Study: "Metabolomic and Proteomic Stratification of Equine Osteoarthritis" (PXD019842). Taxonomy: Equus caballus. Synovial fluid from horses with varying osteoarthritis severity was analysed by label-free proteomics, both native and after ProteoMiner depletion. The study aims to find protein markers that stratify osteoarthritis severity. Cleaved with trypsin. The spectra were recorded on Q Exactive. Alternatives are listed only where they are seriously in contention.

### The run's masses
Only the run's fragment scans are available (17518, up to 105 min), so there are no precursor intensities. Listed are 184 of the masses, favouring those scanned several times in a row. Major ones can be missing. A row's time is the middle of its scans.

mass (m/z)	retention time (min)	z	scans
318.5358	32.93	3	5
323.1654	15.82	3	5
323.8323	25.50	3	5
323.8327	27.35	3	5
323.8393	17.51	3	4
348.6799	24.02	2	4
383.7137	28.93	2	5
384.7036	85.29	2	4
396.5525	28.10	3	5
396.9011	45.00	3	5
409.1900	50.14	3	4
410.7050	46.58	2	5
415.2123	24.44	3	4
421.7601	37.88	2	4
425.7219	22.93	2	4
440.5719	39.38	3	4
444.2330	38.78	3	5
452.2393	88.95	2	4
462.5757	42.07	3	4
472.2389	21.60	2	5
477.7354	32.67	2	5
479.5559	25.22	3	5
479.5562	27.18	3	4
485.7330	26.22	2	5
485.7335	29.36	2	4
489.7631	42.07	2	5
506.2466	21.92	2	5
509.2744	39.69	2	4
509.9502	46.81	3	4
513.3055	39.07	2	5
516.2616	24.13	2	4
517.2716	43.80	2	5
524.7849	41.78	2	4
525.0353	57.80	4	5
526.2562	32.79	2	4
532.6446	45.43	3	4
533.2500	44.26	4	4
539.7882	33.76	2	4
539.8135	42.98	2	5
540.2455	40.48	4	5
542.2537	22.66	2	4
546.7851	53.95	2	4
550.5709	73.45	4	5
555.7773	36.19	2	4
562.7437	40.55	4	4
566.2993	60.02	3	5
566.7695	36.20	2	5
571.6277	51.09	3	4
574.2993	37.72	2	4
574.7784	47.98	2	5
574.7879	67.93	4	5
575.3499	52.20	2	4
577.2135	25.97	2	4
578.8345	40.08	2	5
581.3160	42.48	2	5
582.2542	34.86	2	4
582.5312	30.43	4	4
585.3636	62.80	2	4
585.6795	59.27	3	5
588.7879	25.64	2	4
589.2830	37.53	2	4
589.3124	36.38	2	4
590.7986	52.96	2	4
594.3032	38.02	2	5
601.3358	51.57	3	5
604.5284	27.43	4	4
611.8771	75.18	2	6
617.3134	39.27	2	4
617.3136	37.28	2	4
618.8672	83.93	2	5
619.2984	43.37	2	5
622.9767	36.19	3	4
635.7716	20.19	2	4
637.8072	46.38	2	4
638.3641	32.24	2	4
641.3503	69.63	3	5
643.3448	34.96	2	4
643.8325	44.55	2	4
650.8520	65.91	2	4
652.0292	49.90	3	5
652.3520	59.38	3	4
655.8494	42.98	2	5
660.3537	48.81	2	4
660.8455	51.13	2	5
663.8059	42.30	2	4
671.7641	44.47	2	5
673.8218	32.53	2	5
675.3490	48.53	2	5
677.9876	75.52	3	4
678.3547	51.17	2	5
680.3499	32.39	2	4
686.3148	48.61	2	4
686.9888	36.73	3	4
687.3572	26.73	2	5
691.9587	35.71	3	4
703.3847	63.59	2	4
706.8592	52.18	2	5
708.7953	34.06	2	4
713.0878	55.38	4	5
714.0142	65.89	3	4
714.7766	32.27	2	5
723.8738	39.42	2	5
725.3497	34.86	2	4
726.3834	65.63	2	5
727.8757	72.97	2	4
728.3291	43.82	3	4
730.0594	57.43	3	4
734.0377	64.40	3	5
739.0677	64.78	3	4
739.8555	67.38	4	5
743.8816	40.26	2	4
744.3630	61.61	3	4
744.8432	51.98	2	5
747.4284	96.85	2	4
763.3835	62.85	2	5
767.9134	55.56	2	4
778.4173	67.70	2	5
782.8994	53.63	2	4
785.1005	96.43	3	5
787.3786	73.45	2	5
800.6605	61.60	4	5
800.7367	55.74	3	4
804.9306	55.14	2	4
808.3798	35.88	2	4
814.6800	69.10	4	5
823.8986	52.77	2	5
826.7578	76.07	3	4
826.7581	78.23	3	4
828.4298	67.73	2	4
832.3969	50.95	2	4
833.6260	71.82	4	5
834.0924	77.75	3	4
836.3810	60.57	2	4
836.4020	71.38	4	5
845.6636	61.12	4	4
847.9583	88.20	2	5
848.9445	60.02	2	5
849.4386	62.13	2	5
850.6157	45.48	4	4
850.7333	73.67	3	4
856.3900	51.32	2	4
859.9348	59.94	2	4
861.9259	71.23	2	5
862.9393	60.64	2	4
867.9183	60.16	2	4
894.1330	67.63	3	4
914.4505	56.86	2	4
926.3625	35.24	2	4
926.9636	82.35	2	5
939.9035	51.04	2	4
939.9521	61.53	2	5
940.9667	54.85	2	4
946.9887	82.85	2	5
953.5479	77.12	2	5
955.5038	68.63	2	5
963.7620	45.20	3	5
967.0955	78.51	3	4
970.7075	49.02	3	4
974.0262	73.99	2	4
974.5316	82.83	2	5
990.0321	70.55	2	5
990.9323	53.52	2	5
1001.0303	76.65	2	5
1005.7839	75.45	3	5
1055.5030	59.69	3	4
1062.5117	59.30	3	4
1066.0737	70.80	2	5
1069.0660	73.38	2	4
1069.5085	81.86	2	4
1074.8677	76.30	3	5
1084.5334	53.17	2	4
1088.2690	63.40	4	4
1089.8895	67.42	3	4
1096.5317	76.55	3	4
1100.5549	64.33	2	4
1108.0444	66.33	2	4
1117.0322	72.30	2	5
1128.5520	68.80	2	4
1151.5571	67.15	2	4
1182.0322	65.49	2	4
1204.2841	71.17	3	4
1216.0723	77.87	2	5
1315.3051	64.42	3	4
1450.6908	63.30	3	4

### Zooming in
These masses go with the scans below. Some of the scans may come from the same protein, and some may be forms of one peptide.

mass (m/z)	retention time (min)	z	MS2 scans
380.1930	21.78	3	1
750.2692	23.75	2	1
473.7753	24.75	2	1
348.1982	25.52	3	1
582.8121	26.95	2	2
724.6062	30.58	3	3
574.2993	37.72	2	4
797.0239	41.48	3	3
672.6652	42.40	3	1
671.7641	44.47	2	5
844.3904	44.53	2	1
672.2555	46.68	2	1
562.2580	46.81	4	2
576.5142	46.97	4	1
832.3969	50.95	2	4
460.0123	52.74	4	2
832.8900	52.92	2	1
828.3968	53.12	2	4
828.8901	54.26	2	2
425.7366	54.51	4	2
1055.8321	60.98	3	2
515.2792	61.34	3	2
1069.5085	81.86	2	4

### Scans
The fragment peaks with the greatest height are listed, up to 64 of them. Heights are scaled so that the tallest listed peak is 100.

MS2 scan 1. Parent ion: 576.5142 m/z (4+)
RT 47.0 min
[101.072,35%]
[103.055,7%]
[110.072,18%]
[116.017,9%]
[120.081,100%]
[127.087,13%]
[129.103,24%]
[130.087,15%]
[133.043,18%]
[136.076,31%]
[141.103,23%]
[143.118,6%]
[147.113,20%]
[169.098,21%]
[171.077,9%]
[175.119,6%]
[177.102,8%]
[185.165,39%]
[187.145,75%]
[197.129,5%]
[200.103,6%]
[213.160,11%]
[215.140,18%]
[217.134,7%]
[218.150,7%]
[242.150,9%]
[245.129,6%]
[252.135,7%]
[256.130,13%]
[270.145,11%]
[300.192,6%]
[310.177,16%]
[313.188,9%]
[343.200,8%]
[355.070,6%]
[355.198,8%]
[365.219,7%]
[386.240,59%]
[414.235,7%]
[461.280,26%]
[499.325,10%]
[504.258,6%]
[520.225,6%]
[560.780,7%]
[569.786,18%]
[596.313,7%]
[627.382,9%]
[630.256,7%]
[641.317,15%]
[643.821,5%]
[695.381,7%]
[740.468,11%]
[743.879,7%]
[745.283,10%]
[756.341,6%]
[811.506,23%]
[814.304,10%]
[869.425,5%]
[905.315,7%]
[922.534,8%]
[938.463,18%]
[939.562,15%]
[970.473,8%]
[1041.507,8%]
Ranking: {"(cam)-TPVC(cam)DDC(cam)IFPATIDHGHYK": "medium, 70%"}
Protein: Complement component 4 binding protein alpha (C4BPA, A0A3Q2HVB6), if the peptide is right
Identified fragments: 110.07 is imm. H | 120.08 is imm. F | 129.10 is y1-H2O+ | 130.09 is y1-NH3+ | 133.04 is imm. C(cam) | 136.08 is imm. Y | 147.11 is y1+ | 252.14 is internal PAT-H2O | 256.13 is b2+ | 270.15 is internal PAT | 310.18 is y2+ | 355.20 is b3+ | 504.26 is y4+ | 560.78 is y10-H2O++ | 569.79 is y10++ | 630.26 is b5+ | 641.32 is y5+ | 745.28 is b6+ | 756.34 is y6+ | 869.43 is y7+ | 905.32 is b7+ | 970.47 is y8+ | 1041.51 is y9+

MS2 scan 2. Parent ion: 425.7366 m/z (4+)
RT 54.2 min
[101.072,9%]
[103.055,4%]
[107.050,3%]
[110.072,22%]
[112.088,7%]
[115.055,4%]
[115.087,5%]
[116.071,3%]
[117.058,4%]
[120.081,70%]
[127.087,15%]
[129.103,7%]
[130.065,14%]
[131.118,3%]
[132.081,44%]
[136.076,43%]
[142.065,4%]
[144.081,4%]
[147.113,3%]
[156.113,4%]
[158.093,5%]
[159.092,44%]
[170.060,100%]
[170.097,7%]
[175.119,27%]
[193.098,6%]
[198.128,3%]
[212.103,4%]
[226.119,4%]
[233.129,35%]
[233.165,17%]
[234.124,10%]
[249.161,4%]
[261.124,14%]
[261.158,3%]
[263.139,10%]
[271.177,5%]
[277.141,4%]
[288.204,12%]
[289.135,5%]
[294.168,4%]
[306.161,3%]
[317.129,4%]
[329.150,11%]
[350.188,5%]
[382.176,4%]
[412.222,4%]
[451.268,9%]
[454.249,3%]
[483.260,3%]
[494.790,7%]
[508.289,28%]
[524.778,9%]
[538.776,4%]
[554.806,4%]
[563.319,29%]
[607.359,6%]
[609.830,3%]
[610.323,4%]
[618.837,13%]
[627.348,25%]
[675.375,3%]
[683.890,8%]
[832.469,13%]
Ranking: {"WFLQHRPQVGYIR": "high, 99%"}
Protein: Thrombospondin-4 (THBS4, F7E0P3)
Identified fragments: 101.07 is imm. Q | 110.07 is imm. H | 112.09 is imm. R-NH3 | 120.08 is imm. F | 136.08 is imm. Y | 158.09 is y1-NH3+ | 159.09 is imm. W | 175.12 is y1+ | 226.12 is internal PQ | 233.17 is internal FL-CO | 261.16 is internal FL | 271.18 is y2-NH3+ | 288.20 is y2+ | 294.17 is internal HR | 306.16 is a2+ | 451.27 is y3+ | 483.26 is b7++ | 494.79 is y8++ | 508.29 is y4+ | 538.78 is b8-NH3++ | 554.81 is y9-NH3++ | 563.32 is y9++ | 607.36 is y5+ | 618.84 is y10-NH3++ | 627.35 is y10++ | 675.38 is y11-NH3++ | 683.89 is y11++ | 832.47 is y7+

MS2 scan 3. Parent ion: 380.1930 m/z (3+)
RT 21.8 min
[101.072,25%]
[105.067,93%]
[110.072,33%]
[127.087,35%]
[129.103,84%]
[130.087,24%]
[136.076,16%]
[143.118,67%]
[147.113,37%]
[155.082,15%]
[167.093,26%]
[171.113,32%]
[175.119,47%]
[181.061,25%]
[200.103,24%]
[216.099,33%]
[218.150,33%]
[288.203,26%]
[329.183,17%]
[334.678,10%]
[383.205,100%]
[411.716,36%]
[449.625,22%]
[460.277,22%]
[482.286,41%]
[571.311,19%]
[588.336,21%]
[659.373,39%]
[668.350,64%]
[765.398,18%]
Ranking: {"SQTGPGEH(cam)LR": "medium, 75%"}
Protein: Thrombospondin-4 (THBS4, F7E0P3), if the peptide is right
Identified fragments: 101.07 is imm. Q | 110.07 is imm. H | 175.12 is y1+ | 216.10 is b2+ | 288.20 is y2+ | 334.68 is y5++ | 383.21 is y6++ | 411.72 is y7++ | 482.29 is y3+ | 668.35 is y5+ | 765.40 is y6+

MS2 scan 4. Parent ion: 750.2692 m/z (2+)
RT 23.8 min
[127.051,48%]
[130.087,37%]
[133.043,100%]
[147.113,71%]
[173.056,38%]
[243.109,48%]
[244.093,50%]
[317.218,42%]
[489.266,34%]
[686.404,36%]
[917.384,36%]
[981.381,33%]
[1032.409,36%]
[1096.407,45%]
Ranking: {"GDAC(cam)DDDM(ox)DGDGIK": "high, 99%"}
Protein: Thrombospondin-4 (THBS4, F7E0P3)
Identified fragments: 130.09 is y1-NH3+ | 133.04 is imm. C(cam) | 147.11 is y1+ | 173.06 is b2+ | 244.09 is b3+ | 317.22 is y3+ | 489.27 is y5+ | 917.38 is y9-CH4SO+ | 981.38 is y9+ | 1032.41 is y10-CH4SO+ | 1096.41 is y10+

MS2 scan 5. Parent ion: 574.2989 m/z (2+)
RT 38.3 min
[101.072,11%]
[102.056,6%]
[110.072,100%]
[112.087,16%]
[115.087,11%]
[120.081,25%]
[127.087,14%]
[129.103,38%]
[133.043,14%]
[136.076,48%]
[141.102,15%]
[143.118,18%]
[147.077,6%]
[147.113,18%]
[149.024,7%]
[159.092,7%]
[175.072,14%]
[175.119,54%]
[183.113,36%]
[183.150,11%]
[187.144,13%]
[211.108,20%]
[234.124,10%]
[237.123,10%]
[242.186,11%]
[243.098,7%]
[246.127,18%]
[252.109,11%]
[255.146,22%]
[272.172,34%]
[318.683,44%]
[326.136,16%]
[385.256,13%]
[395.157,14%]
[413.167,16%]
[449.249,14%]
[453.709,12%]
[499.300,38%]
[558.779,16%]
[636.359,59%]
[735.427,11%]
Ranking: {"(pyro)-QVDSVHNLPR": "high, 99%"}
Protein: Thrombospondin-4 (THBS4, F7E0P3)
Identified fragments: 101.07 is imm. Q | 110.07 is imm. H | 112.09 is imm. R-NH3 | 175.12 is y1+ | 183.11 is a2+ | 211.11 is b2+ | 252.11 is internal HN | 255.15 is y2-NH3+ | 272.17 is y2+ | 318.68 is y5++ | 326.14 is b3+ | 385.26 is y3+ | 395.16 is b4-H2O+ | 413.17 is b4+ | 499.30 is y4+ | 636.36 is y5+ | 735.43 is y6+

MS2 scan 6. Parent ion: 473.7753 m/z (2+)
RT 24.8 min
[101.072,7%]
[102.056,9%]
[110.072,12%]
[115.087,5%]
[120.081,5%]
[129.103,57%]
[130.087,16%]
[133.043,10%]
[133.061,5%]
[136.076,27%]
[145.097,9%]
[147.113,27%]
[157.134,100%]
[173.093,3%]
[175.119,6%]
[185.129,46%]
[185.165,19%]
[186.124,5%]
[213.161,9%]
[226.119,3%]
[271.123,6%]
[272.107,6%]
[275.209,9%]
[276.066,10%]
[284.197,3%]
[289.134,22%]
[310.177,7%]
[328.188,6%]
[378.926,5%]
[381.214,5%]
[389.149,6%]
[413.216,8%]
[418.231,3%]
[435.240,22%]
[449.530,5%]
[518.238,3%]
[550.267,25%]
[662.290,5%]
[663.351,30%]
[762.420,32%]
Ranking: {"AIVLDC(cam)KK": "high, 99%"}
Protein: Complement component 4 binding protein alpha (C4BPA, A0A3Q2HVB6)
Identified fragments: 129.10 is y1-H2O+ | 130.09 is y1-NH3+ | 133.04 is imm. C(cam) | 147.11 is y1+ | 157.13 is a2+ | 185.13 is b2+ | 185.17 is internal IV-CO | 213.16 is internal IV | 275.21 is y2+ | 276.07 is internal DC(cam) | 284.20 is b3+ | 289.13 is internal C(cam)K | 328.19 is internal VLD | 389.15 is internal LDC(cam) | 435.24 is y3+ | 550.27 is y4+ | 663.35 is y5+ | 762.42 is y6+

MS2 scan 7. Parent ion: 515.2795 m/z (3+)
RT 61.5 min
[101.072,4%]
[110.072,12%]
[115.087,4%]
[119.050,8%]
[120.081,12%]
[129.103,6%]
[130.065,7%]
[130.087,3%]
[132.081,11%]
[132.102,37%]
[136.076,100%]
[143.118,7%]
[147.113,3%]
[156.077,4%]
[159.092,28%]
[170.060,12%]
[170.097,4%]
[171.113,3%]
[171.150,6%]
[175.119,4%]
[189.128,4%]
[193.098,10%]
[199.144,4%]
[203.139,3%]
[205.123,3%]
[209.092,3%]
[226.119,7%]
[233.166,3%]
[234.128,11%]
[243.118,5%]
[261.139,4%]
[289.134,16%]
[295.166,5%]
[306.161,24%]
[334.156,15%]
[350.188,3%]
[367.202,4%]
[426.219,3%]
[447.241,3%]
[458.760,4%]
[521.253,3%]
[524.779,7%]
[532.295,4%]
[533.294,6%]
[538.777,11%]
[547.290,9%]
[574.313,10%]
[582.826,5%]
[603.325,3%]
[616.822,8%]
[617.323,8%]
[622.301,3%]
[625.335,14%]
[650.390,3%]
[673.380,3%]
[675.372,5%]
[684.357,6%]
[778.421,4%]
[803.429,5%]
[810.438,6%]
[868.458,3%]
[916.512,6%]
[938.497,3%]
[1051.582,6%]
Ranking: {"WFLQHRPQVGYI": "high, 99%"}
Protein: Thrombospondin-4 (THBS4, F7E0P3)
Identified fragments: 101.07 is imm. Q | 110.07 is imm. H | 120.08 is imm. F | 132.10 is y1+ | 136.08 is imm. Y | 159.09 is imm. W | 226.12 is internal PQ | 295.17 is y2+ | 306.16 is a2+ | 334.16 is b2+ | 426.22 is b6-NH3++ | 447.24 is b3+ | 538.78 is b8-NH3++ | 547.29 is b8++ | 616.82 is b10-NH3++ | 617.32 is b10-NH3++ 13C | 625.34 is b10++ | 868.46 is b6+

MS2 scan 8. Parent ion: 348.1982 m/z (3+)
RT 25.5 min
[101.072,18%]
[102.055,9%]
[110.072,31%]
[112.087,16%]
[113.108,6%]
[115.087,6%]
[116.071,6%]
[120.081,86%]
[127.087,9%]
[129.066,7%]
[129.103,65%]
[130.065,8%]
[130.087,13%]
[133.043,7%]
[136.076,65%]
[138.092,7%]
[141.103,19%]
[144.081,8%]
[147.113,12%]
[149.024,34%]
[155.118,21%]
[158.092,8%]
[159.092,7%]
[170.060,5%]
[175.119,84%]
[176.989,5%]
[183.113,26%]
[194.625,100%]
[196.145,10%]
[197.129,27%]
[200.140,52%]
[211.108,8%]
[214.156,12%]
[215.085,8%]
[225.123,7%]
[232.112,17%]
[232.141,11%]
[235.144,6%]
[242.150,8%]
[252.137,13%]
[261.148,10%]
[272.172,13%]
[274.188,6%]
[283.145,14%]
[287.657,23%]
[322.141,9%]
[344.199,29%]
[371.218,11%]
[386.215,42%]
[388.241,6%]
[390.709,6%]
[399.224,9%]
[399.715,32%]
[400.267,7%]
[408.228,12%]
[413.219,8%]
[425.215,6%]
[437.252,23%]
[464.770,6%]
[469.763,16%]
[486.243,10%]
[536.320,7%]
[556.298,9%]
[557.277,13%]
Ranking: {"NLQLADGRR": "high, 99%"}
Protein: Thrombospondin-4 (THBS4, F7E0P3)
Identified fragments: 101.07 is imm. Q | 112.09 is imm. R-NH3 | 158.09 is y1-NH3+ | 175.12 is y1+ | 194.63 is y3++ | 200.14 is a2+ | 211.11 is b2-NH3+ | 252.14 is y4++ | 287.66 is y5++ | 344.20 is y6++ | 371.22 is y3-NH3+ | 388.24 is y3+ | 399.22 is y7-H2O++ | 399.72 is y7-NH3++ | 408.23 is y7++ | 464.77 is y8++ | 486.24 is y4-NH3+ | 556.30 is y5-H2O+ | 557.28 is y5-NH3+

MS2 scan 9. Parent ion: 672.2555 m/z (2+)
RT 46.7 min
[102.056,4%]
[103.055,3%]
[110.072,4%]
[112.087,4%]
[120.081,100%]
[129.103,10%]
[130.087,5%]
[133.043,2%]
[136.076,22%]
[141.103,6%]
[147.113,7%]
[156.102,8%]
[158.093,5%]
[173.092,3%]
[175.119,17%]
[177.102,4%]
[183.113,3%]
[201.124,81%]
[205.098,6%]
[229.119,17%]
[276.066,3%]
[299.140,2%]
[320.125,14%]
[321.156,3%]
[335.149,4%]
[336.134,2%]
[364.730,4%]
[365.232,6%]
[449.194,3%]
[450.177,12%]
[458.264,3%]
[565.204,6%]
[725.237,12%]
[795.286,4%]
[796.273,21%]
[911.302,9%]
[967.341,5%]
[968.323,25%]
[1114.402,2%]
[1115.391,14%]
Ranking: {"DIFGDAC(cam)DN(deam)C(cam)R": "high, 98%"}
Protein: Thrombospondin-4 (THBS4, F7E0P3)
Identified fragments: 112.09 is imm. R-NH3 | 120.08 is imm. F | 133.04 is imm. C(cam) | 158.09 is y1-NH3+ | 175.12 is y1+ | 177.10 is internal FG-CO | 201.12 is a2+ | 205.10 is internal FG | 229.12 is b2+ | 276.07 is internal C(cam)D | 320.13 is internal FGD | 335.15 is y2+ | 450.18 is y3+ | 565.20 is y4+ | 725.24 is y5+ | 796.27 is y6+ | 911.30 is y7+ | 968.32 is y8+ | 1115.39 is y9+

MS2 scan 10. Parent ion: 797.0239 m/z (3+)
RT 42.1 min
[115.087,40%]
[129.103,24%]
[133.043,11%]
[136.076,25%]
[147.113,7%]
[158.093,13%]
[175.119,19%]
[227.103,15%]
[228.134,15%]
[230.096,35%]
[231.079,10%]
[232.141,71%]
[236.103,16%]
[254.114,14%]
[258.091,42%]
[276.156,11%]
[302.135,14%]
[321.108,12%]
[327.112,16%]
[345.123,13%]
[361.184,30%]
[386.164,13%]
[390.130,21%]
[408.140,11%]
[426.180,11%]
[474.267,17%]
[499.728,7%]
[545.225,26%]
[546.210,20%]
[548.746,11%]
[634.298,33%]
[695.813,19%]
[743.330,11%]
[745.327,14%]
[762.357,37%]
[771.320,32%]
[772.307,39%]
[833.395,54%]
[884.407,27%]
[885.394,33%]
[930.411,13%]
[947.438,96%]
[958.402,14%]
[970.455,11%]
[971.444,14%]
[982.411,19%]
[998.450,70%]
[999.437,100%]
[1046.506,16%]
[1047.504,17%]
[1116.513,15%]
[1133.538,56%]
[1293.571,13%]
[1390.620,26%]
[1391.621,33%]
Ranking: {"NC(cam)RNPELN(deam)PC(cam)SVNAQC(cam)IEGR": "low, 55%", "NC(cam)RN(deam)PELNPC(cam)SVNAQC(cam)IEGR": "very low, 30%", "N(deam)C(cam)RNPELNPC(cam)SVNAQC(cam)IEGR": "very low, 5%"}
The fragments leave the site open.
Protein: Thrombospondin-4 (THBS4, F7E0P3)
Identified fragments (best match): 133.04 is imm. C(cam) | 158.09 is y1-NH3+ | 175.12 is y1+ | 227.10 is internal PE | 230.10 is internal PC(cam)-CO | 232.14 is y2+ | 258.09 is internal PC(cam) | 327.11 is internal PC(cam)S-H2O | 345.12 is internal PC(cam)S | 361.18 is y3+ | 386.16 is b6++ | 474.27 is y4+ | 545.23 is b4+ | 548.75 is b9++ | 634.30 is y5+ | 695.81 is y12++ | 743.33 is a6+ | 745.33 is y6-NH3+ | 762.36 is y6+ | 771.32 is b6+ | 833.40 is y7+ | 884.41 is b7+ | 930.41 is y8-NH3+ | 947.44 is y8+ | 958.40 is b16++ | 971.44 is a8+ | 982.41 is b8-NH3+ | 999.44 is b8+ | 1046.51 is y9+ | 1047.50 is y9+ 13C | 1116.51 is y10-NH3+ | 1133.54 is y10+ | 1293.57 is y11+ | 1390.62 is y12+ | 1391.62 is y12+ 13C

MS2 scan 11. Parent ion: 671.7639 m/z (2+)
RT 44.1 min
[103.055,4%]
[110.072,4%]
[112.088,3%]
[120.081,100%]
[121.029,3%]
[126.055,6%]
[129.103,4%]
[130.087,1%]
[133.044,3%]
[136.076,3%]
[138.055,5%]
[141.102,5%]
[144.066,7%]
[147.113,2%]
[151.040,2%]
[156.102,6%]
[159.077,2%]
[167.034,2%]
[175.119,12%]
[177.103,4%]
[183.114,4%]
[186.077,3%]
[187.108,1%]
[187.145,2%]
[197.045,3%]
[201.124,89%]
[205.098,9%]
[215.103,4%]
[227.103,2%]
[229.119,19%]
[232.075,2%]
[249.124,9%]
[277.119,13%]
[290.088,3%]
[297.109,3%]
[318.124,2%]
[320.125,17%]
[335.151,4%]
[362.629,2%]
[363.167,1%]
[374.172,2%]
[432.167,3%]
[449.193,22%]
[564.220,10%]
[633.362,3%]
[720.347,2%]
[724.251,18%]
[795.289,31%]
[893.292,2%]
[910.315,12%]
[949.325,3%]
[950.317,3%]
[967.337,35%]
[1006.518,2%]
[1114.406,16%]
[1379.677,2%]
Compared with scan 9, this peptide measures about 0.98 Da lighter. Shared peaks include scan 9's b2+, y1+ and y2+. Moved by the same mass: scan 9's y3+ to 449.19, y4+ to 564.22, y5+ to 724.25, y6+ to 795.29, y7+ to 910.32.
Ranking: {"DIFGDAC(cam)DNC(cam)R": "high, 99%"}
Protein: Thrombospondin-4 (THBS4, F7E0P3)
Identified fragments: 112.09 is imm. R-NH3 | 120.08 is imm. F | 133.04 is imm. C(cam) | 175.12 is y1+ | 177.10 is internal FG-CO | 201.12 is a2+ | 205.10 is internal FG | 229.12 is b2+ | 232.08 is internal AC(cam) | 318.12 is y2-NH3+ | 320.13 is internal FGD | 335.15 is y2+ | 362.63 is y5++ | 432.17 is y3-NH3+ | 449.19 is y3+ | 564.22 is y4+ | 724.25 is y5+ | 795.29 is y6+ | 893.29 is y7-NH3+ | 910.32 is y7+ | 949.33 is y8-H2O+ | 950.32 is y8-NH3+ | 967.34 is y8+ | 1114.41 is y9+

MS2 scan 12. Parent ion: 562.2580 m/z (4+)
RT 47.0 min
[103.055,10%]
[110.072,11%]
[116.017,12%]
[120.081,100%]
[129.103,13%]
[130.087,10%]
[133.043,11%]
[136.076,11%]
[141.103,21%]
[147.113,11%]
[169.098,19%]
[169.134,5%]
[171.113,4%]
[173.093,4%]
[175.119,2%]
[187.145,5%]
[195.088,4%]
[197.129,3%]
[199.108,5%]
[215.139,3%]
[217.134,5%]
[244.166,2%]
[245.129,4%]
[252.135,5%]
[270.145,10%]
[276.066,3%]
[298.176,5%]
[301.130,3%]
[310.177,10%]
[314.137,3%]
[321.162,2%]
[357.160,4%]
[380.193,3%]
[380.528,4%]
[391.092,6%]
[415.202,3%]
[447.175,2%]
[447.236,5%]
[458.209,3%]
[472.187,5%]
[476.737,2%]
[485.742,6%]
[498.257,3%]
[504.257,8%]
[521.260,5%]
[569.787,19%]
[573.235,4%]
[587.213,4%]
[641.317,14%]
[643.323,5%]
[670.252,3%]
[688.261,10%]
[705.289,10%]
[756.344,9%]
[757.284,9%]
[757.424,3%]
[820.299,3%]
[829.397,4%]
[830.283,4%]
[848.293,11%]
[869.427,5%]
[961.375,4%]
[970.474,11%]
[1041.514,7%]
Ranking: {"TPVC(cam)DDC(cam)IFPATIDHGHYK": "high, 99%"}
Protein: Complement component 4 binding protein alpha (C4BPA, A0A3Q2HVB6)
Identified fragments: 110.07 is imm. H | 120.08 is imm. F | 129.10 is y1-H2O+ | 130.09 is y1-NH3+ | 133.04 is imm. C(cam) | 136.08 is imm. Y | 141.10 is internal PA-CO | 147.11 is y1+ | 169.10 is internal PA | 169.13 is internal PV-CO | 171.11 is a2+ | 173.09 is internal AT | 187.15 is internal TI-CO | 195.09 is internal HG | 197.13 is internal PV | 199.11 is b2+ | 215.14 is internal TI | 217.13 is internal FP-CO | 245.13 is internal FP | 252.14 is internal PAT-H2O | 270.15 is internal PAT | 276.07 is internal C(cam)D | 298.18 is b3+ | 301.13 is internal HY | 310.18 is y2+ | 321.16 is y5++ | 357.16 is internal PVC(cam) | 380.19 is y10+++ | 380.53 is y10+++ 13C | 391.09 is internal C(cam)DD | 447.18 is internal DHGH | 447.24 is y3+ | 458.21 is b4+ | 472.19 is internal PVC(cam)D | 476.74 is y8-H2O++ | 485.74 is y8++ | 498.26 is internal PATID | 504.26 is y4+ | 521.26 is y9++ | 569.79 is y10++ | 573.24 is b5+ | 587.21 is internal PVC(cam)DD | 641.32 is y5+ | 643.32 is y11++ | 670.25 is b6-H2O+ | 688.26 is b6+ | 756.34 is y6+ | 820.30 is a7+ | 830.28 is b7-H2O+ | 848.29 is b7+ | 869.43 is y7+ | 961.38 is b8+ | 970.47 is y8+ | 1041.51 is y9+

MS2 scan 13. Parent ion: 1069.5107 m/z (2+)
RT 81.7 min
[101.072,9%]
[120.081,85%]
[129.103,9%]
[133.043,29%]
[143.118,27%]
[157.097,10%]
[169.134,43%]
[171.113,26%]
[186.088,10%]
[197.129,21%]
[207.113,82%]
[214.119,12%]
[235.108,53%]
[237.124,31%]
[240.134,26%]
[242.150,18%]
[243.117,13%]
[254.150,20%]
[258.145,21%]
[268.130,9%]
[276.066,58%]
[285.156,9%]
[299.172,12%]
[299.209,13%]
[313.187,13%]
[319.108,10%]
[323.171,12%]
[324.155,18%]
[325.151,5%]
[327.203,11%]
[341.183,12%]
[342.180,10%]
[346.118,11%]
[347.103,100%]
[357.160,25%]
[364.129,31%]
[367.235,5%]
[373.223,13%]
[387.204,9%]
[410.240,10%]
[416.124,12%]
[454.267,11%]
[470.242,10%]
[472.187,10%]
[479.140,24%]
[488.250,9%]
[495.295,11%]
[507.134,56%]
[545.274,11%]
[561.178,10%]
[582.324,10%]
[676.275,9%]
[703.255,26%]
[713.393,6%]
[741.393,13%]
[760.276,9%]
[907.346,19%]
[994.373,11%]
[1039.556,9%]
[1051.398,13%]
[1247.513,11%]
Ranking: {"C(cam)DAC(cam)PVGFSGPVLQGVGISFA": "high, 99%"}
Protein: Thrombospondin-4 (THBS4, F7E0P3)
Identified fragments: 101.07 is imm. Q | 120.08 is imm. F | 133.04 is a1+ | 214.12 is internal GVG | 237.12 is y2+ | 240.13 is internal GIS-H2O | 254.15 is internal PVG | 258.15 is internal GIS | 276.07 is b2+ | 285.16 is internal QGV | 299.17 is internal LQG | 319.11 is a3+ | 324.16 is y3+ | 327.20 is internal GVGI | 341.18 is internal SGPV | 342.18 is internal QGVG | 347.10 is b3+ | 357.16 is internal C(cam)PV | 367.24 is internal GPVL | 479.14 is a4+ | 488.25 is internal PVGFS | 495.30 is internal PVLQG | 507.13 is b4+ | 545.27 is internal PVGFSG | 703.26 is b6+ | 760.28 is b7+ | 907.35 is b8+ | 994.37 is b9+ | 1051.40 is b10+ | 1247.51 is b12+

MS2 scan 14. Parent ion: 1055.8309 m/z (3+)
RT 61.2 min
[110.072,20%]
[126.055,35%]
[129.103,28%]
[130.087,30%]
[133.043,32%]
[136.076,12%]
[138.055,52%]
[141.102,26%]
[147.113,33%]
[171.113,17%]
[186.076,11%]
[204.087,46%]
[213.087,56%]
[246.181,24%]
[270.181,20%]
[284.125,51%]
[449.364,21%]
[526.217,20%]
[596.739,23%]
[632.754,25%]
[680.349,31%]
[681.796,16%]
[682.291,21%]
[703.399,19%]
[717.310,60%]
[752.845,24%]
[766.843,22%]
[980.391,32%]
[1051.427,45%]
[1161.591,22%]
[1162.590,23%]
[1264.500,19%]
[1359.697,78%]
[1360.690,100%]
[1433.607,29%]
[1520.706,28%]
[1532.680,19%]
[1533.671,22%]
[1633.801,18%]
Ranking: {"APDAGGC(cam)VHADPDLGVLC(cam)PTGC(cam)Q(deam)LQDTLVK": "medium, 65%", "APDAGGC(cam)VHADPDLGVLC(cam)PTGC(cam)QLQDTLVK picked at isotope +1": "very low, 5%"}
The 1 Da shift has two readings: isotope or deamidation.
Protein: Fibrinogen beta chain (FGB, F6PH38), if the peptide is right
Identified fragments (best match): 110.07 is imm. H | 129.10 is y1-H2O+ | 130.09 is y1-NH3+ | 133.04 is imm. C(cam) | 141.10 is a2+ | 147.11 is y1+ | 171.11 is internal LG | 213.09 is internal PD | 246.18 is y2+ | 270.18 is internal LGV | 284.13 is b3+ | 526.22 is b11++ | 703.40 is y6+ | 717.31 is b15++ | 766.84 is b16++ | 1051.43 is b11+ | 1360.69 is y12+ | 1433.61 is b15+ | 1520.71 is y13+ | 1532.68 is b16+ | 1533.67 is b16+ 13C | 1633.80 is y14+

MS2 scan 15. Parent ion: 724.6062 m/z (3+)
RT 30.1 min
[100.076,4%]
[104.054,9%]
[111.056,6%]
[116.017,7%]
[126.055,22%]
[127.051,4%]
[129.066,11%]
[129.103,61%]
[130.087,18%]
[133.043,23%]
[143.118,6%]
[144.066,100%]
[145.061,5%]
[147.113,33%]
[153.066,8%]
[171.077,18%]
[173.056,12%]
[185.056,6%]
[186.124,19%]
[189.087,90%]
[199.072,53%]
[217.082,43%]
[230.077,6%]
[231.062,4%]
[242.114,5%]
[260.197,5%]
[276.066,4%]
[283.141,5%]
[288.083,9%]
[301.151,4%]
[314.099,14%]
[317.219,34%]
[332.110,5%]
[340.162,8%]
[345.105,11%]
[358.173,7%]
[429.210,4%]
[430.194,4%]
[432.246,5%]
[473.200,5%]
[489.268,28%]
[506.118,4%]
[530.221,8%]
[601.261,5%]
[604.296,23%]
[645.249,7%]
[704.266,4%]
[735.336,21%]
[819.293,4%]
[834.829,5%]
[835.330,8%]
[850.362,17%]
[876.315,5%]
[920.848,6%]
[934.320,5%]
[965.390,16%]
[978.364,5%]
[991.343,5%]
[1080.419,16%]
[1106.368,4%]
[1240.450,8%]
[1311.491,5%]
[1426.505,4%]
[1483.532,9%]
Compared with scan 4, this peptide measures about 672.27 Da heavier. The peaks in common include that scan's y1+, y3+ and y5+.
Ranking: {"DTDGDGKGDAC(cam)DDDMDGDGIK": "high, 99%"}
Protein: Thrombospondin-4 (THBS4, F7E0P3)
Identified fragments: 104.05 is imm. M | 129.10 is y1-H2O+ | 130.09 is y1-NH3+ | 133.04 is imm. C(cam) | 145.06 is internal DG-CO | 147.11 is y1+ | 173.06 is internal DG | 186.12 is internal GK | 189.09 is a2+ | 199.07 is b2-H2O+ | 217.08 is b2+ | 230.08 is internal GDG | 231.06 is internal DD | 260.20 is y2+ | 276.07 is internal C(cam)D | 288.08 is internal DGD | 301.15 is internal DGK | 314.10 is b3-H2O+ | 317.22 is y3+ | 332.11 is b3+ | 345.11 is internal DGDG | 358.17 is internal GDGK | 432.25 is y4+ | 489.27 is y5+ | 506.12 is internal C(cam)DDD | 604.30 is y6+ | 735.34 is y7+ | 834.83 is y16++ | 835.33 is y16++ 13C | 850.36 is y8+ | 920.85 is y18++ | 965.39 is y9+ | 978.36 is y19++ | 1080.42 is y10+ | 1240.45 is y11+ | 1311.49 is y12+ | 1426.51 is y13+ | 1483.53 is y14+

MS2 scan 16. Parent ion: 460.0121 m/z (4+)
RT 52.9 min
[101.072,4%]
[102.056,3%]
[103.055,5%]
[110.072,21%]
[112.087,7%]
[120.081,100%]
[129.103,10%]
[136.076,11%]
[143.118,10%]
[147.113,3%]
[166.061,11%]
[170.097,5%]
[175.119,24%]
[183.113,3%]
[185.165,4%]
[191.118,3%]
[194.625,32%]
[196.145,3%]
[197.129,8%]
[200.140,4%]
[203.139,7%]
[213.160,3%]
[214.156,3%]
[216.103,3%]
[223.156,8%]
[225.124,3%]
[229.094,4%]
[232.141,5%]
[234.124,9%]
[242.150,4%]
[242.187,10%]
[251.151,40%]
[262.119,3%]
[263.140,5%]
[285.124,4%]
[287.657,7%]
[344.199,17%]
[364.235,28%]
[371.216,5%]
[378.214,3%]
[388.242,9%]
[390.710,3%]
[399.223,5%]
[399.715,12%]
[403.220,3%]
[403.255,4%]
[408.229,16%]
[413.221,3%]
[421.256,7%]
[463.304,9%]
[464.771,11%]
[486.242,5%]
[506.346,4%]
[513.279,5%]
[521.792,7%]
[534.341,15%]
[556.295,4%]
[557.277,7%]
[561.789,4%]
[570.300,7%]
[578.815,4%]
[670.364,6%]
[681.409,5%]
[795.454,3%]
Compared with scan 8, the neutral mass is about 794.45 Da heavier. Recurring here: that scan's y1+, y3+, y3++, y5++, y6++, y7++ and y8++.
Ranking: {"IHLVAFNNLQLADGRR": "high, 99%"}
Protein: Thrombospondin-4 (THBS4, F7E0P3)
Identified fragments: 101.07 is imm. Q | 110.07 is imm. H | 112.09 is imm. R-NH3 | 120.08 is imm. F | 175.12 is y1+ | 185.17 is internal LV-CO | 194.63 is y3++ | 213.16 is internal LV | 214.16 is internal LQ-CO | 223.16 is a2+ | 229.09 is internal NN | 234.12 is internal FN-CO | 242.15 is internal LQ | 251.15 is b2+ | 262.12 is internal FN | 287.66 is y5++ | 344.20 is y6++ | 364.24 is b3+ | 371.22 is y3-NH3+ | 388.24 is y3+ | 399.22 is y7-H2O++ | 399.72 is y7-NH3++ | 408.23 is y7++ | 421.26 is internal HLVA | 463.30 is b4+ | 464.77 is y8++ | 486.24 is y4-NH3+ | 506.35 is a5+ | 513.28 is y9-NH3++ | 521.79 is y9++ | 534.34 is b5+ | 556.30 is y5-H2O+ | 557.28 is y5-NH3+ | 570.30 is y10-NH3++ | 578.82 is y10++ | 670.36 is y6-NH3+ | 681.41 is b6+ | 795.45 is b7+

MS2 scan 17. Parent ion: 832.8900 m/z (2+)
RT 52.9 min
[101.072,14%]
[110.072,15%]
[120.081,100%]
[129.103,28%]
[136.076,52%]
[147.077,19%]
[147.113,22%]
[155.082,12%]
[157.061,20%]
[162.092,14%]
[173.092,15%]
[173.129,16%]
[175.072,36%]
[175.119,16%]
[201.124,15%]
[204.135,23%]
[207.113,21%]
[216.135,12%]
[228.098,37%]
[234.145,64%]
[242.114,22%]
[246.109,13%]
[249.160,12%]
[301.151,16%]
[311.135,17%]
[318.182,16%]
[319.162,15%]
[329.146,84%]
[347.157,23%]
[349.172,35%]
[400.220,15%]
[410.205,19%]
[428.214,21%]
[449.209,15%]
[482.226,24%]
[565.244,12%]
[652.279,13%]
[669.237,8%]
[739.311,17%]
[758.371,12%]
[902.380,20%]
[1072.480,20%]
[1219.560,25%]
Ranking: {"SSATVFGLYSSTDN(deam)SK": "high, 99%"}
Protein: Thrombospondin-4 (THBS4, F7E0P3)
Identified fragments: 120.08 is imm. F | 129.10 is y1-H2O+ | 136.08 is imm. Y | 147.08 is a2+ | 147.11 is y1+ | 155.08 is internal AT-H2O | 157.06 is b2-H2O+ | 173.09 is internal AT | 173.13 is internal TV-CO | 175.07 is b2+ | 201.12 is internal TV | 216.14 is y2-H2O+ | 228.10 is b3-H2O+ | 234.15 is y2+ | 246.11 is b3+ | 318.18 is internal FGL | 319.16 is a4+ | 329.15 is b4-H2O+ | 347.16 is b4+ | 349.17 is y3+ | 428.21 is b5-H2O+ | 565.24 is y5+ | 652.28 is y6+ | 739.31 is y7+ | 902.38 is y8+ | 1072.48 is y10+ | 1219.56 is y11+

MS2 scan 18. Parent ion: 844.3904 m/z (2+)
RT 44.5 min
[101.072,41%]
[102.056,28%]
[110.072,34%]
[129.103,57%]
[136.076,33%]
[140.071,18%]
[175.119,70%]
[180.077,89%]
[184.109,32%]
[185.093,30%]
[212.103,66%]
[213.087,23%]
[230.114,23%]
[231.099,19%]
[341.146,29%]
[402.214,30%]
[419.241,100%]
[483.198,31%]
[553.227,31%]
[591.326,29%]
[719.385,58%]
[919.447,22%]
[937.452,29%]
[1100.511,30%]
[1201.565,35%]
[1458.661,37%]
Ranking: {"QTEQTYW(diox)QATPFR": "fairly high, 90%"}
Protein: Thrombospondin-4 (THBS4, F7E0P3)
Identified fragments: 101.07 is a1+ | 102.06 is imm. E | 136.08 is imm. Y | 175.12 is y1+ | 212.10 is b2-H2O+ | 213.09 is b2-NH3+ | 230.11 is b2+ | 231.10 is internal TE | 341.15 is b3-H2O+ | 402.21 is y3-NH3+ | 419.24 is y3+ | 591.33 is y5+ | 719.39 is y6+ | 919.45 is y7-H2O+ | 937.45 is y7+ | 1100.51 is y8+ | 1201.57 is y9+ | 1458.66 is y11+

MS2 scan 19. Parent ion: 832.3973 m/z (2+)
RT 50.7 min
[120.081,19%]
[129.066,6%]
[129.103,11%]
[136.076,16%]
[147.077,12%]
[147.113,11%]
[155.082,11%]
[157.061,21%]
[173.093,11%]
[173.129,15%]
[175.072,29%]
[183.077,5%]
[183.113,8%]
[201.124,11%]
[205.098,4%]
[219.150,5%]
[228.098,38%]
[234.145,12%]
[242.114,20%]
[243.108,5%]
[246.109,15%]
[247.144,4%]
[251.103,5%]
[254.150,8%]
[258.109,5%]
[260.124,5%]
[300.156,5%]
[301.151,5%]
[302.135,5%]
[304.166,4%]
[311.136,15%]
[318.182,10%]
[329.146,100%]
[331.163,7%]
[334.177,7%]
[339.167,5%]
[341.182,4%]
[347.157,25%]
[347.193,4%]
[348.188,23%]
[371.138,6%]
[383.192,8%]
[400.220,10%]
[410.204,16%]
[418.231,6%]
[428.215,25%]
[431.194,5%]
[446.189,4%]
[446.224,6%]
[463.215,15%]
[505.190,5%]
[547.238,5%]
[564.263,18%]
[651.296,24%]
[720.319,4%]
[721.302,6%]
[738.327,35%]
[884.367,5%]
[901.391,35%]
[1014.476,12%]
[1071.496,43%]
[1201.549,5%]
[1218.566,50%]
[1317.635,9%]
Against scan 17, this peptide measures about 0.99 Da lighter. Recurring here: scan 17's b2+, b3+, b4+, y1+ and y2+. Moved by the same mass: that scan's y3+ to 348.19, y5+ to 564.26, y6+ to 651.30, y7+ to 738.33, y8+ to 901.39.
Ranking: {"SSATVFGLYSSTDNSK": "high, 99%"}
Protein: Thrombospondin-4 (THBS4, F7E0P3)
Identified fragments: 120.08 is imm. F | 129.10 is y1-H2O+ | 136.08 is imm. Y | 147.08 is a2+ | 147.11 is y1+ | 155.08 is internal AT-H2O | 157.06 is b2-H2O+ | 173.09 is internal AT | 173.13 is internal TV-CO | 175.07 is b2+ | 183.11 is internal TV-H2O | 201.12 is internal TV | 205.10 is internal FG | 219.15 is internal VF-CO | 228.10 is b3-H2O+ | 234.15 is y2+ | 242.11 is internal SAT-H2O | 246.11 is b3+ | 247.14 is internal VF | 251.10 is internal YS | 260.12 is internal SAT | 304.17 is internal VFG | 318.18 is internal FGL | 329.15 is b4-H2O+ | 331.16 is y3-NH3+ | 334.18 is internal GLY | 347.16 is b4+ | 348.19 is y3+ | 418.23 is a5+ | 428.22 is b5-H2O+ | 446.19 is y4-NH3+ | 446.22 is b5+ | 463.22 is y4+ | 547.24 is y5-NH3+ | 564.26 is y5+ | 651.30 is y6+ | 720.32 is y7-H2O+ | 721.30 is y7-NH3+ | 738.33 is y7+ | 884.37 is y8-NH3+ | 901.39 is y8+ | 1014.48 is y9+ | 1071.50 is y10+ | 1201.55 is y11-NH3+ | 1218.57 is y11+ | 1317.64 is y12+

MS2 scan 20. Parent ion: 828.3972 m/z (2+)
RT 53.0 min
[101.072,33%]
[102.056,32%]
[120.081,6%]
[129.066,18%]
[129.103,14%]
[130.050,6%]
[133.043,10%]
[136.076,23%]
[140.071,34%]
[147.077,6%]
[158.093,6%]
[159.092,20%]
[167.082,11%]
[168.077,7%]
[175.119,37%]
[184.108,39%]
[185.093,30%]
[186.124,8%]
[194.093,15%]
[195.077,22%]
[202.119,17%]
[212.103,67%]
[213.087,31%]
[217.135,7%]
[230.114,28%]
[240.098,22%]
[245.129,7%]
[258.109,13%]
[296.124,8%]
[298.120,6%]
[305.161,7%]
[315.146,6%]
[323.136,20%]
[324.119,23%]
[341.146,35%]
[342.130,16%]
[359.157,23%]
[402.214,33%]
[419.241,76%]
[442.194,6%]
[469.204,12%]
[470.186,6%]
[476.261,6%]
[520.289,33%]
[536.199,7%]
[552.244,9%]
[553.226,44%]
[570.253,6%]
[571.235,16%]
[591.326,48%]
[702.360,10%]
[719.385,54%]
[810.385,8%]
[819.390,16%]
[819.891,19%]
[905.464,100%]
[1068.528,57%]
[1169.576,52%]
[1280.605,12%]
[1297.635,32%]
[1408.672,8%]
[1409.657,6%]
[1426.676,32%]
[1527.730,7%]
Compared with scan 18, the neutral mass is about 31.99 Da lighter. The peaks in common include that scan's b2+, y1+, y3+, y5+ and y6+. Moved by the same mass: scan 18's y7+ to 905.46, y8+ to 1068.53, y9+ to 1169.58, y11+ to 1426.68.
Ranking: {"QTEQTYWQATPFR": "high, 99%"}
Protein: Thrombospondin-4 (THBS4, F7E0P3)
Identified fragments: 101.07 is a1+ | 102.06 is imm. E | 120.08 is imm. F | 136.08 is imm. Y | 158.09 is y1-NH3+ | 159.09 is imm. W | 175.12 is y1+ | 202.12 is a2+ | 212.10 is b2-H2O+ | 213.09 is b2-NH3+ | 217.14 is internal PF-CO | 230.11 is b2+ | 240.10 is internal EQ-H2O | 245.13 is internal PF | 258.11 is internal EQ | 305.16 is y2-NH3+ | 315.15 is internal WQ | 341.15 is b3-H2O+ | 342.13 is b3-NH3+ | 359.16 is b3+ | 402.21 is y3-NH3+ | 419.24 is y3+ | 469.20 is b4-H2O+ | 470.19 is b4-NH3+ | 520.29 is y4+ | 570.25 is b5-H2O+ | 571.24 is b5-NH3+ | 591.33 is y5+ | 702.36 is y6-NH3+ | 719.39 is y6+ | 819.39 is precursor-H2O++ | 819.89 is precursor-H2O++ 13C | 905.46 is y7+ | 1068.53 is y8+ | 1169.58 is y9+ | 1280.61 is y10-NH3+ | 1297.64 is y10+ | 1408.67 is y11-H2O+ | 1409.66 is y11-NH3+ | 1426.68 is y11+ | 1527.73 is y12+

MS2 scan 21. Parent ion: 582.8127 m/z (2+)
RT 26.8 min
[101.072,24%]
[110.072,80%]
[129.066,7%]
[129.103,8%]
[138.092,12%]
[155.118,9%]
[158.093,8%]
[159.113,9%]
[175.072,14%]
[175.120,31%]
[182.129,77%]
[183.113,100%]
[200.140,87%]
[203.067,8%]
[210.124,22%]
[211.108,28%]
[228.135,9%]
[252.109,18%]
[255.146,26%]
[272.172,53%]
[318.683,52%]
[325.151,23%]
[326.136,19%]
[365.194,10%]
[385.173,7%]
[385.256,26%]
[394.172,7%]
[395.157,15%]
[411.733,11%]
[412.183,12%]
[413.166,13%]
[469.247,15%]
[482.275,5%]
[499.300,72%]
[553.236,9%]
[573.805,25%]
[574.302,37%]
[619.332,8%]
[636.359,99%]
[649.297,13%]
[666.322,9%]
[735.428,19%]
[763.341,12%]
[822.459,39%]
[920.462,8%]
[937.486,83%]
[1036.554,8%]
Compared with scan 5, this peptide measures about 17.03 Da heavier. Shared peaks include scan 5's y1+, y2+, y3+, y4+, y5+, y5++ and y6+. Shifted by that mass: scan 5's b2+ to 228.14.
Ranking: {"QVDSVHNLPR": "high, 99%"}
Protein: Thrombospondin-4 (THBS4, F7E0P3)
Identified fragments: 101.07 is a1+ | 110.07 is imm. H | 158.09 is y1-NH3+ | 175.07 is internal DS-CO | 175.12 is y1+ | 200.14 is a2+ | 203.07 is internal DS | 210.12 is b2-H2O+ | 211.11 is b2-NH3+ | 228.14 is b2+ | 252.11 is internal HN | 255.15 is y2-NH3+ | 272.17 is y2+ | 318.68 is y5++ | 325.15 is b3-H2O+ | 326.14 is b3-NH3+ | 365.19 is internal HNL | 385.26 is y3+ | 411.73 is y7++ | 412.18 is b4-H2O+ | 413.17 is b4-NH3+ | 469.25 is y8++ | 482.28 is y4-NH3+ | 499.30 is y4+ | 573.81 is precursor-H2O++ | 574.30 is precursor-NH3++ | 619.33 is y5-NH3+ | 636.36 is y5+ | 649.30 is b6-NH3+ | 666.32 is b6+ | 735.43 is y6+ | 763.34 is b7-NH3+ | 822.46 is y7+ | 920.46 is y8-NH3+ | 937.49 is y8+ | 1036.55 is y9+

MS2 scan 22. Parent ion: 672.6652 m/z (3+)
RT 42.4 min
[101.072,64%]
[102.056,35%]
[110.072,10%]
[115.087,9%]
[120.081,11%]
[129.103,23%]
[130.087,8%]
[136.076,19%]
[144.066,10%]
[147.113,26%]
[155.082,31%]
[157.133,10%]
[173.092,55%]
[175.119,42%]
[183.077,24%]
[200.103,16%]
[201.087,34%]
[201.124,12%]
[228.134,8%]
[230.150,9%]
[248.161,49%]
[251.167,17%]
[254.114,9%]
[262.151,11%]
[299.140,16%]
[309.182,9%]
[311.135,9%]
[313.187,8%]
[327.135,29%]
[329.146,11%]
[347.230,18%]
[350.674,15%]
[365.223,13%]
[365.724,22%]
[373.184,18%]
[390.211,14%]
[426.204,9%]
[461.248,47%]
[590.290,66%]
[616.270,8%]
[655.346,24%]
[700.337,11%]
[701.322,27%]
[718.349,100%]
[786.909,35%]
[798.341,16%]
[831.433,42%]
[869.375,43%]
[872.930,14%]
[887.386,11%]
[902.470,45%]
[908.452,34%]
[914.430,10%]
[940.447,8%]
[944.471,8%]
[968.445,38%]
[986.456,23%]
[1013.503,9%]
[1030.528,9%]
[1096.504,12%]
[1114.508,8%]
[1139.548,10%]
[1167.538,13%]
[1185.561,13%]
Ranking: {"EAAGDTRDAVQALQEAQSR": "high, 99%"}
Protein: C-type lectin domain family 11 member A (CLEC11A, A0A9L0TE40)
Identified fragments: 101.07 is imm. Q | 102.06 is a1+ | 173.09 is a2+ | 175.12 is y1+ | 183.08 is b2-H2O+ | 200.10 is internal QA | 201.09 is b2+ | 228.13 is internal VQ | 254.11 is b3-H2O+ | 262.15 is y2+ | 311.14 is b4-H2O+ | 313.19 is internal QAL | 329.15 is b4+ | 350.67 is y6-H2O++ | 373.18 is y3-NH3+ | 390.21 is y3+ | 461.25 is y4+ | 590.29 is y5+ | 700.34 is y6-H2O+ | 701.32 is b7+ | 718.35 is y6+ | 786.91 is y14++ | 798.34 is b8-H2O+ | 831.43 is y7+ | 869.38 is b9-H2O+ | 872.93 is y16++ | 887.39 is b9+ | 902.47 is y8+ | 908.45 is y17++ | 968.45 is b10-H2O+ | 986.46 is b10+ | 1013.50 is y9-NH3+ | 1030.53 is y9+ | 1096.50 is b11-H2O+ | 1114.51 is b11+ | 1167.54 is b12-H2O+ | 1185.56 is b12+

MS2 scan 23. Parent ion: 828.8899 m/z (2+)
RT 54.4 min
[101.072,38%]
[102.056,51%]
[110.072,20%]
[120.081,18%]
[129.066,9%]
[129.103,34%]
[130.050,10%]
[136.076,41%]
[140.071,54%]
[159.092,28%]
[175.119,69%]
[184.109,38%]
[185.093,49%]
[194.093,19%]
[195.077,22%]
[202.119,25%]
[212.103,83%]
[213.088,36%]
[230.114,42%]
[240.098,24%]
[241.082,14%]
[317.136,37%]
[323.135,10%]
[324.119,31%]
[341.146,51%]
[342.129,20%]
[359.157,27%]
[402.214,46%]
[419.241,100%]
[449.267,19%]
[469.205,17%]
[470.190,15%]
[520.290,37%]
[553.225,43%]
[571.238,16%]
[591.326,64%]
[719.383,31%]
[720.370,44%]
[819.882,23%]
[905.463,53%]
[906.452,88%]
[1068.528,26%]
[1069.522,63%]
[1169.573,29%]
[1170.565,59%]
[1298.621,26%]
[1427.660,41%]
Against scan 20, the neutral mass is about 0.99 Da heavier. Shared peaks include that scan's b2+, b3+, y1+, y3+, y4+ and y5+. Shifted by that mass: scan 20's y6+ to 720.37, y7+ to 906.45, y8+ to 1069.52, y9+ to 1170.57, y10+ to 1298.62.
Ranking: {"QTEQTYWQ(deam)ATPFR": "medium, 75%", "QTEQ(deam)TYWQATPFR": "very low, 5%"}
The fragments leave the site open.
Protein: Thrombospondin-4 (THBS4, F7E0P3)
Identified fragments (best match): 101.07 is a1+ | 102.06 is imm. E | 120.08 is imm. F | 136.08 is imm. Y | 159.09 is imm. W | 175.12 is y1+ | 202.12 is a2+ | 212.10 is b2-H2O+ | 213.09 is b2-NH3+ | 230.11 is b2+ | 341.15 is b3-H2O+ | 342.13 is b3-NH3+ | 359.16 is b3+ | 402.21 is y3-NH3+ | 419.24 is y3+ | 469.21 is b4-H2O+ | 470.19 is b4-NH3+ | 520.29 is y4+ | 571.24 is b5-NH3+ | 591.33 is y5+ | 720.37 is y6+ | 819.88 is precursor-H2O++ | 906.45 is y7+ | 1069.52 is y8+ | 1170.57 is y9+ | 1298.62 is y10+ | 1427.66 is y11+

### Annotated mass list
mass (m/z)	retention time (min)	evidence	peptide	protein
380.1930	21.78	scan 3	SQTGPGEH(cam)LR (uncertain)	THBS4, if the peptide is right
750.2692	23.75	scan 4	GDAC(cam)DDDM(ox)DGDGIK	THBS4
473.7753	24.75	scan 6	AIVLDC(cam)KK	C4BPA
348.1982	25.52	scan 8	NLQLADGRR	THBS4
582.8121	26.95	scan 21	QVDSVHNLPR	THBS4
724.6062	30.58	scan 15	DTDGDGKGDAC(cam)DDDMDGDGIK	THBS4
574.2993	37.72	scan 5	(pyro)-QVDSVHNLPR	THBS4
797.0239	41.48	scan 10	NC(cam)RNPELN(deam)PC(cam)SVNAQC(cam)IEGR (site uncertain)	THBS4
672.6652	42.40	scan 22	EAAGDTRDAVQALQEAQSR	CLEC11A
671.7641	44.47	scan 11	DIFGDAC(cam)DNC(cam)R	THBS4
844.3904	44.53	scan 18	QTEQTYW(diox)QATPFR	THBS4
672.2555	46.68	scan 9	DIFGDAC(cam)DN(deam)C(cam)R	THBS4
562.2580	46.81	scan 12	TPVC(cam)DDC(cam)IFPATIDHGHYK	C4BPA
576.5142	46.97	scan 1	(cam)-TPVC(cam)DDC(cam)IFPATIDHGHYK (uncertain)	C4BPA, if the peptide is right
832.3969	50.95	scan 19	SSATVFGLYSSTDNSK	THBS4
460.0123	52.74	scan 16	IHLVAFNNLQLADGRR	THBS4
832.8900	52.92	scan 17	SSATVFGLYSSTDN(deam)SK	THBS4
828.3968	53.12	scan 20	QTEQTYWQATPFR	THBS4
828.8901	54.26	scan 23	QTEQTYWQ(deam)ATPFR (site uncertain)	THBS4
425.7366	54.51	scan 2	WFLQHRPQVGYIR	THBS4
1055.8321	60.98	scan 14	APDAGGC(cam)VHADPDLGVLC(cam)PTGC(cam)Q(deam)LQDTLVK (uncertain)	FGB, if the peptide is right
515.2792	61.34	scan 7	WFLQHRPQVGYI	THBS4
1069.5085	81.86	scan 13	C(cam)DAC(cam)PVGFSGPVLQGVGISFA	THBS4

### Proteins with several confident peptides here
- Scans 2, 4, 5, 7, 8, 9, 10, 11, 13, 15, 16, 17, 18, 19, 20, 21 and 23: 12 peptides of Thrombospondin-4 (THBS4, F7E0P3). These scans cover residues 70-85, 109-124, 149-158, 350-370, 423-442, 537-547, 556-576, 815-827 and 883-895 of its 961 residues. Scan 3 may belong here too.
- Scans 6 and 12: 2 peptides of Complement component 4 binding protein alpha (C4BPA, A0A3Q2HVB6). These scans cover residues 380-387 and 539-557 of its 714 residues. Scan 1 may belong here too.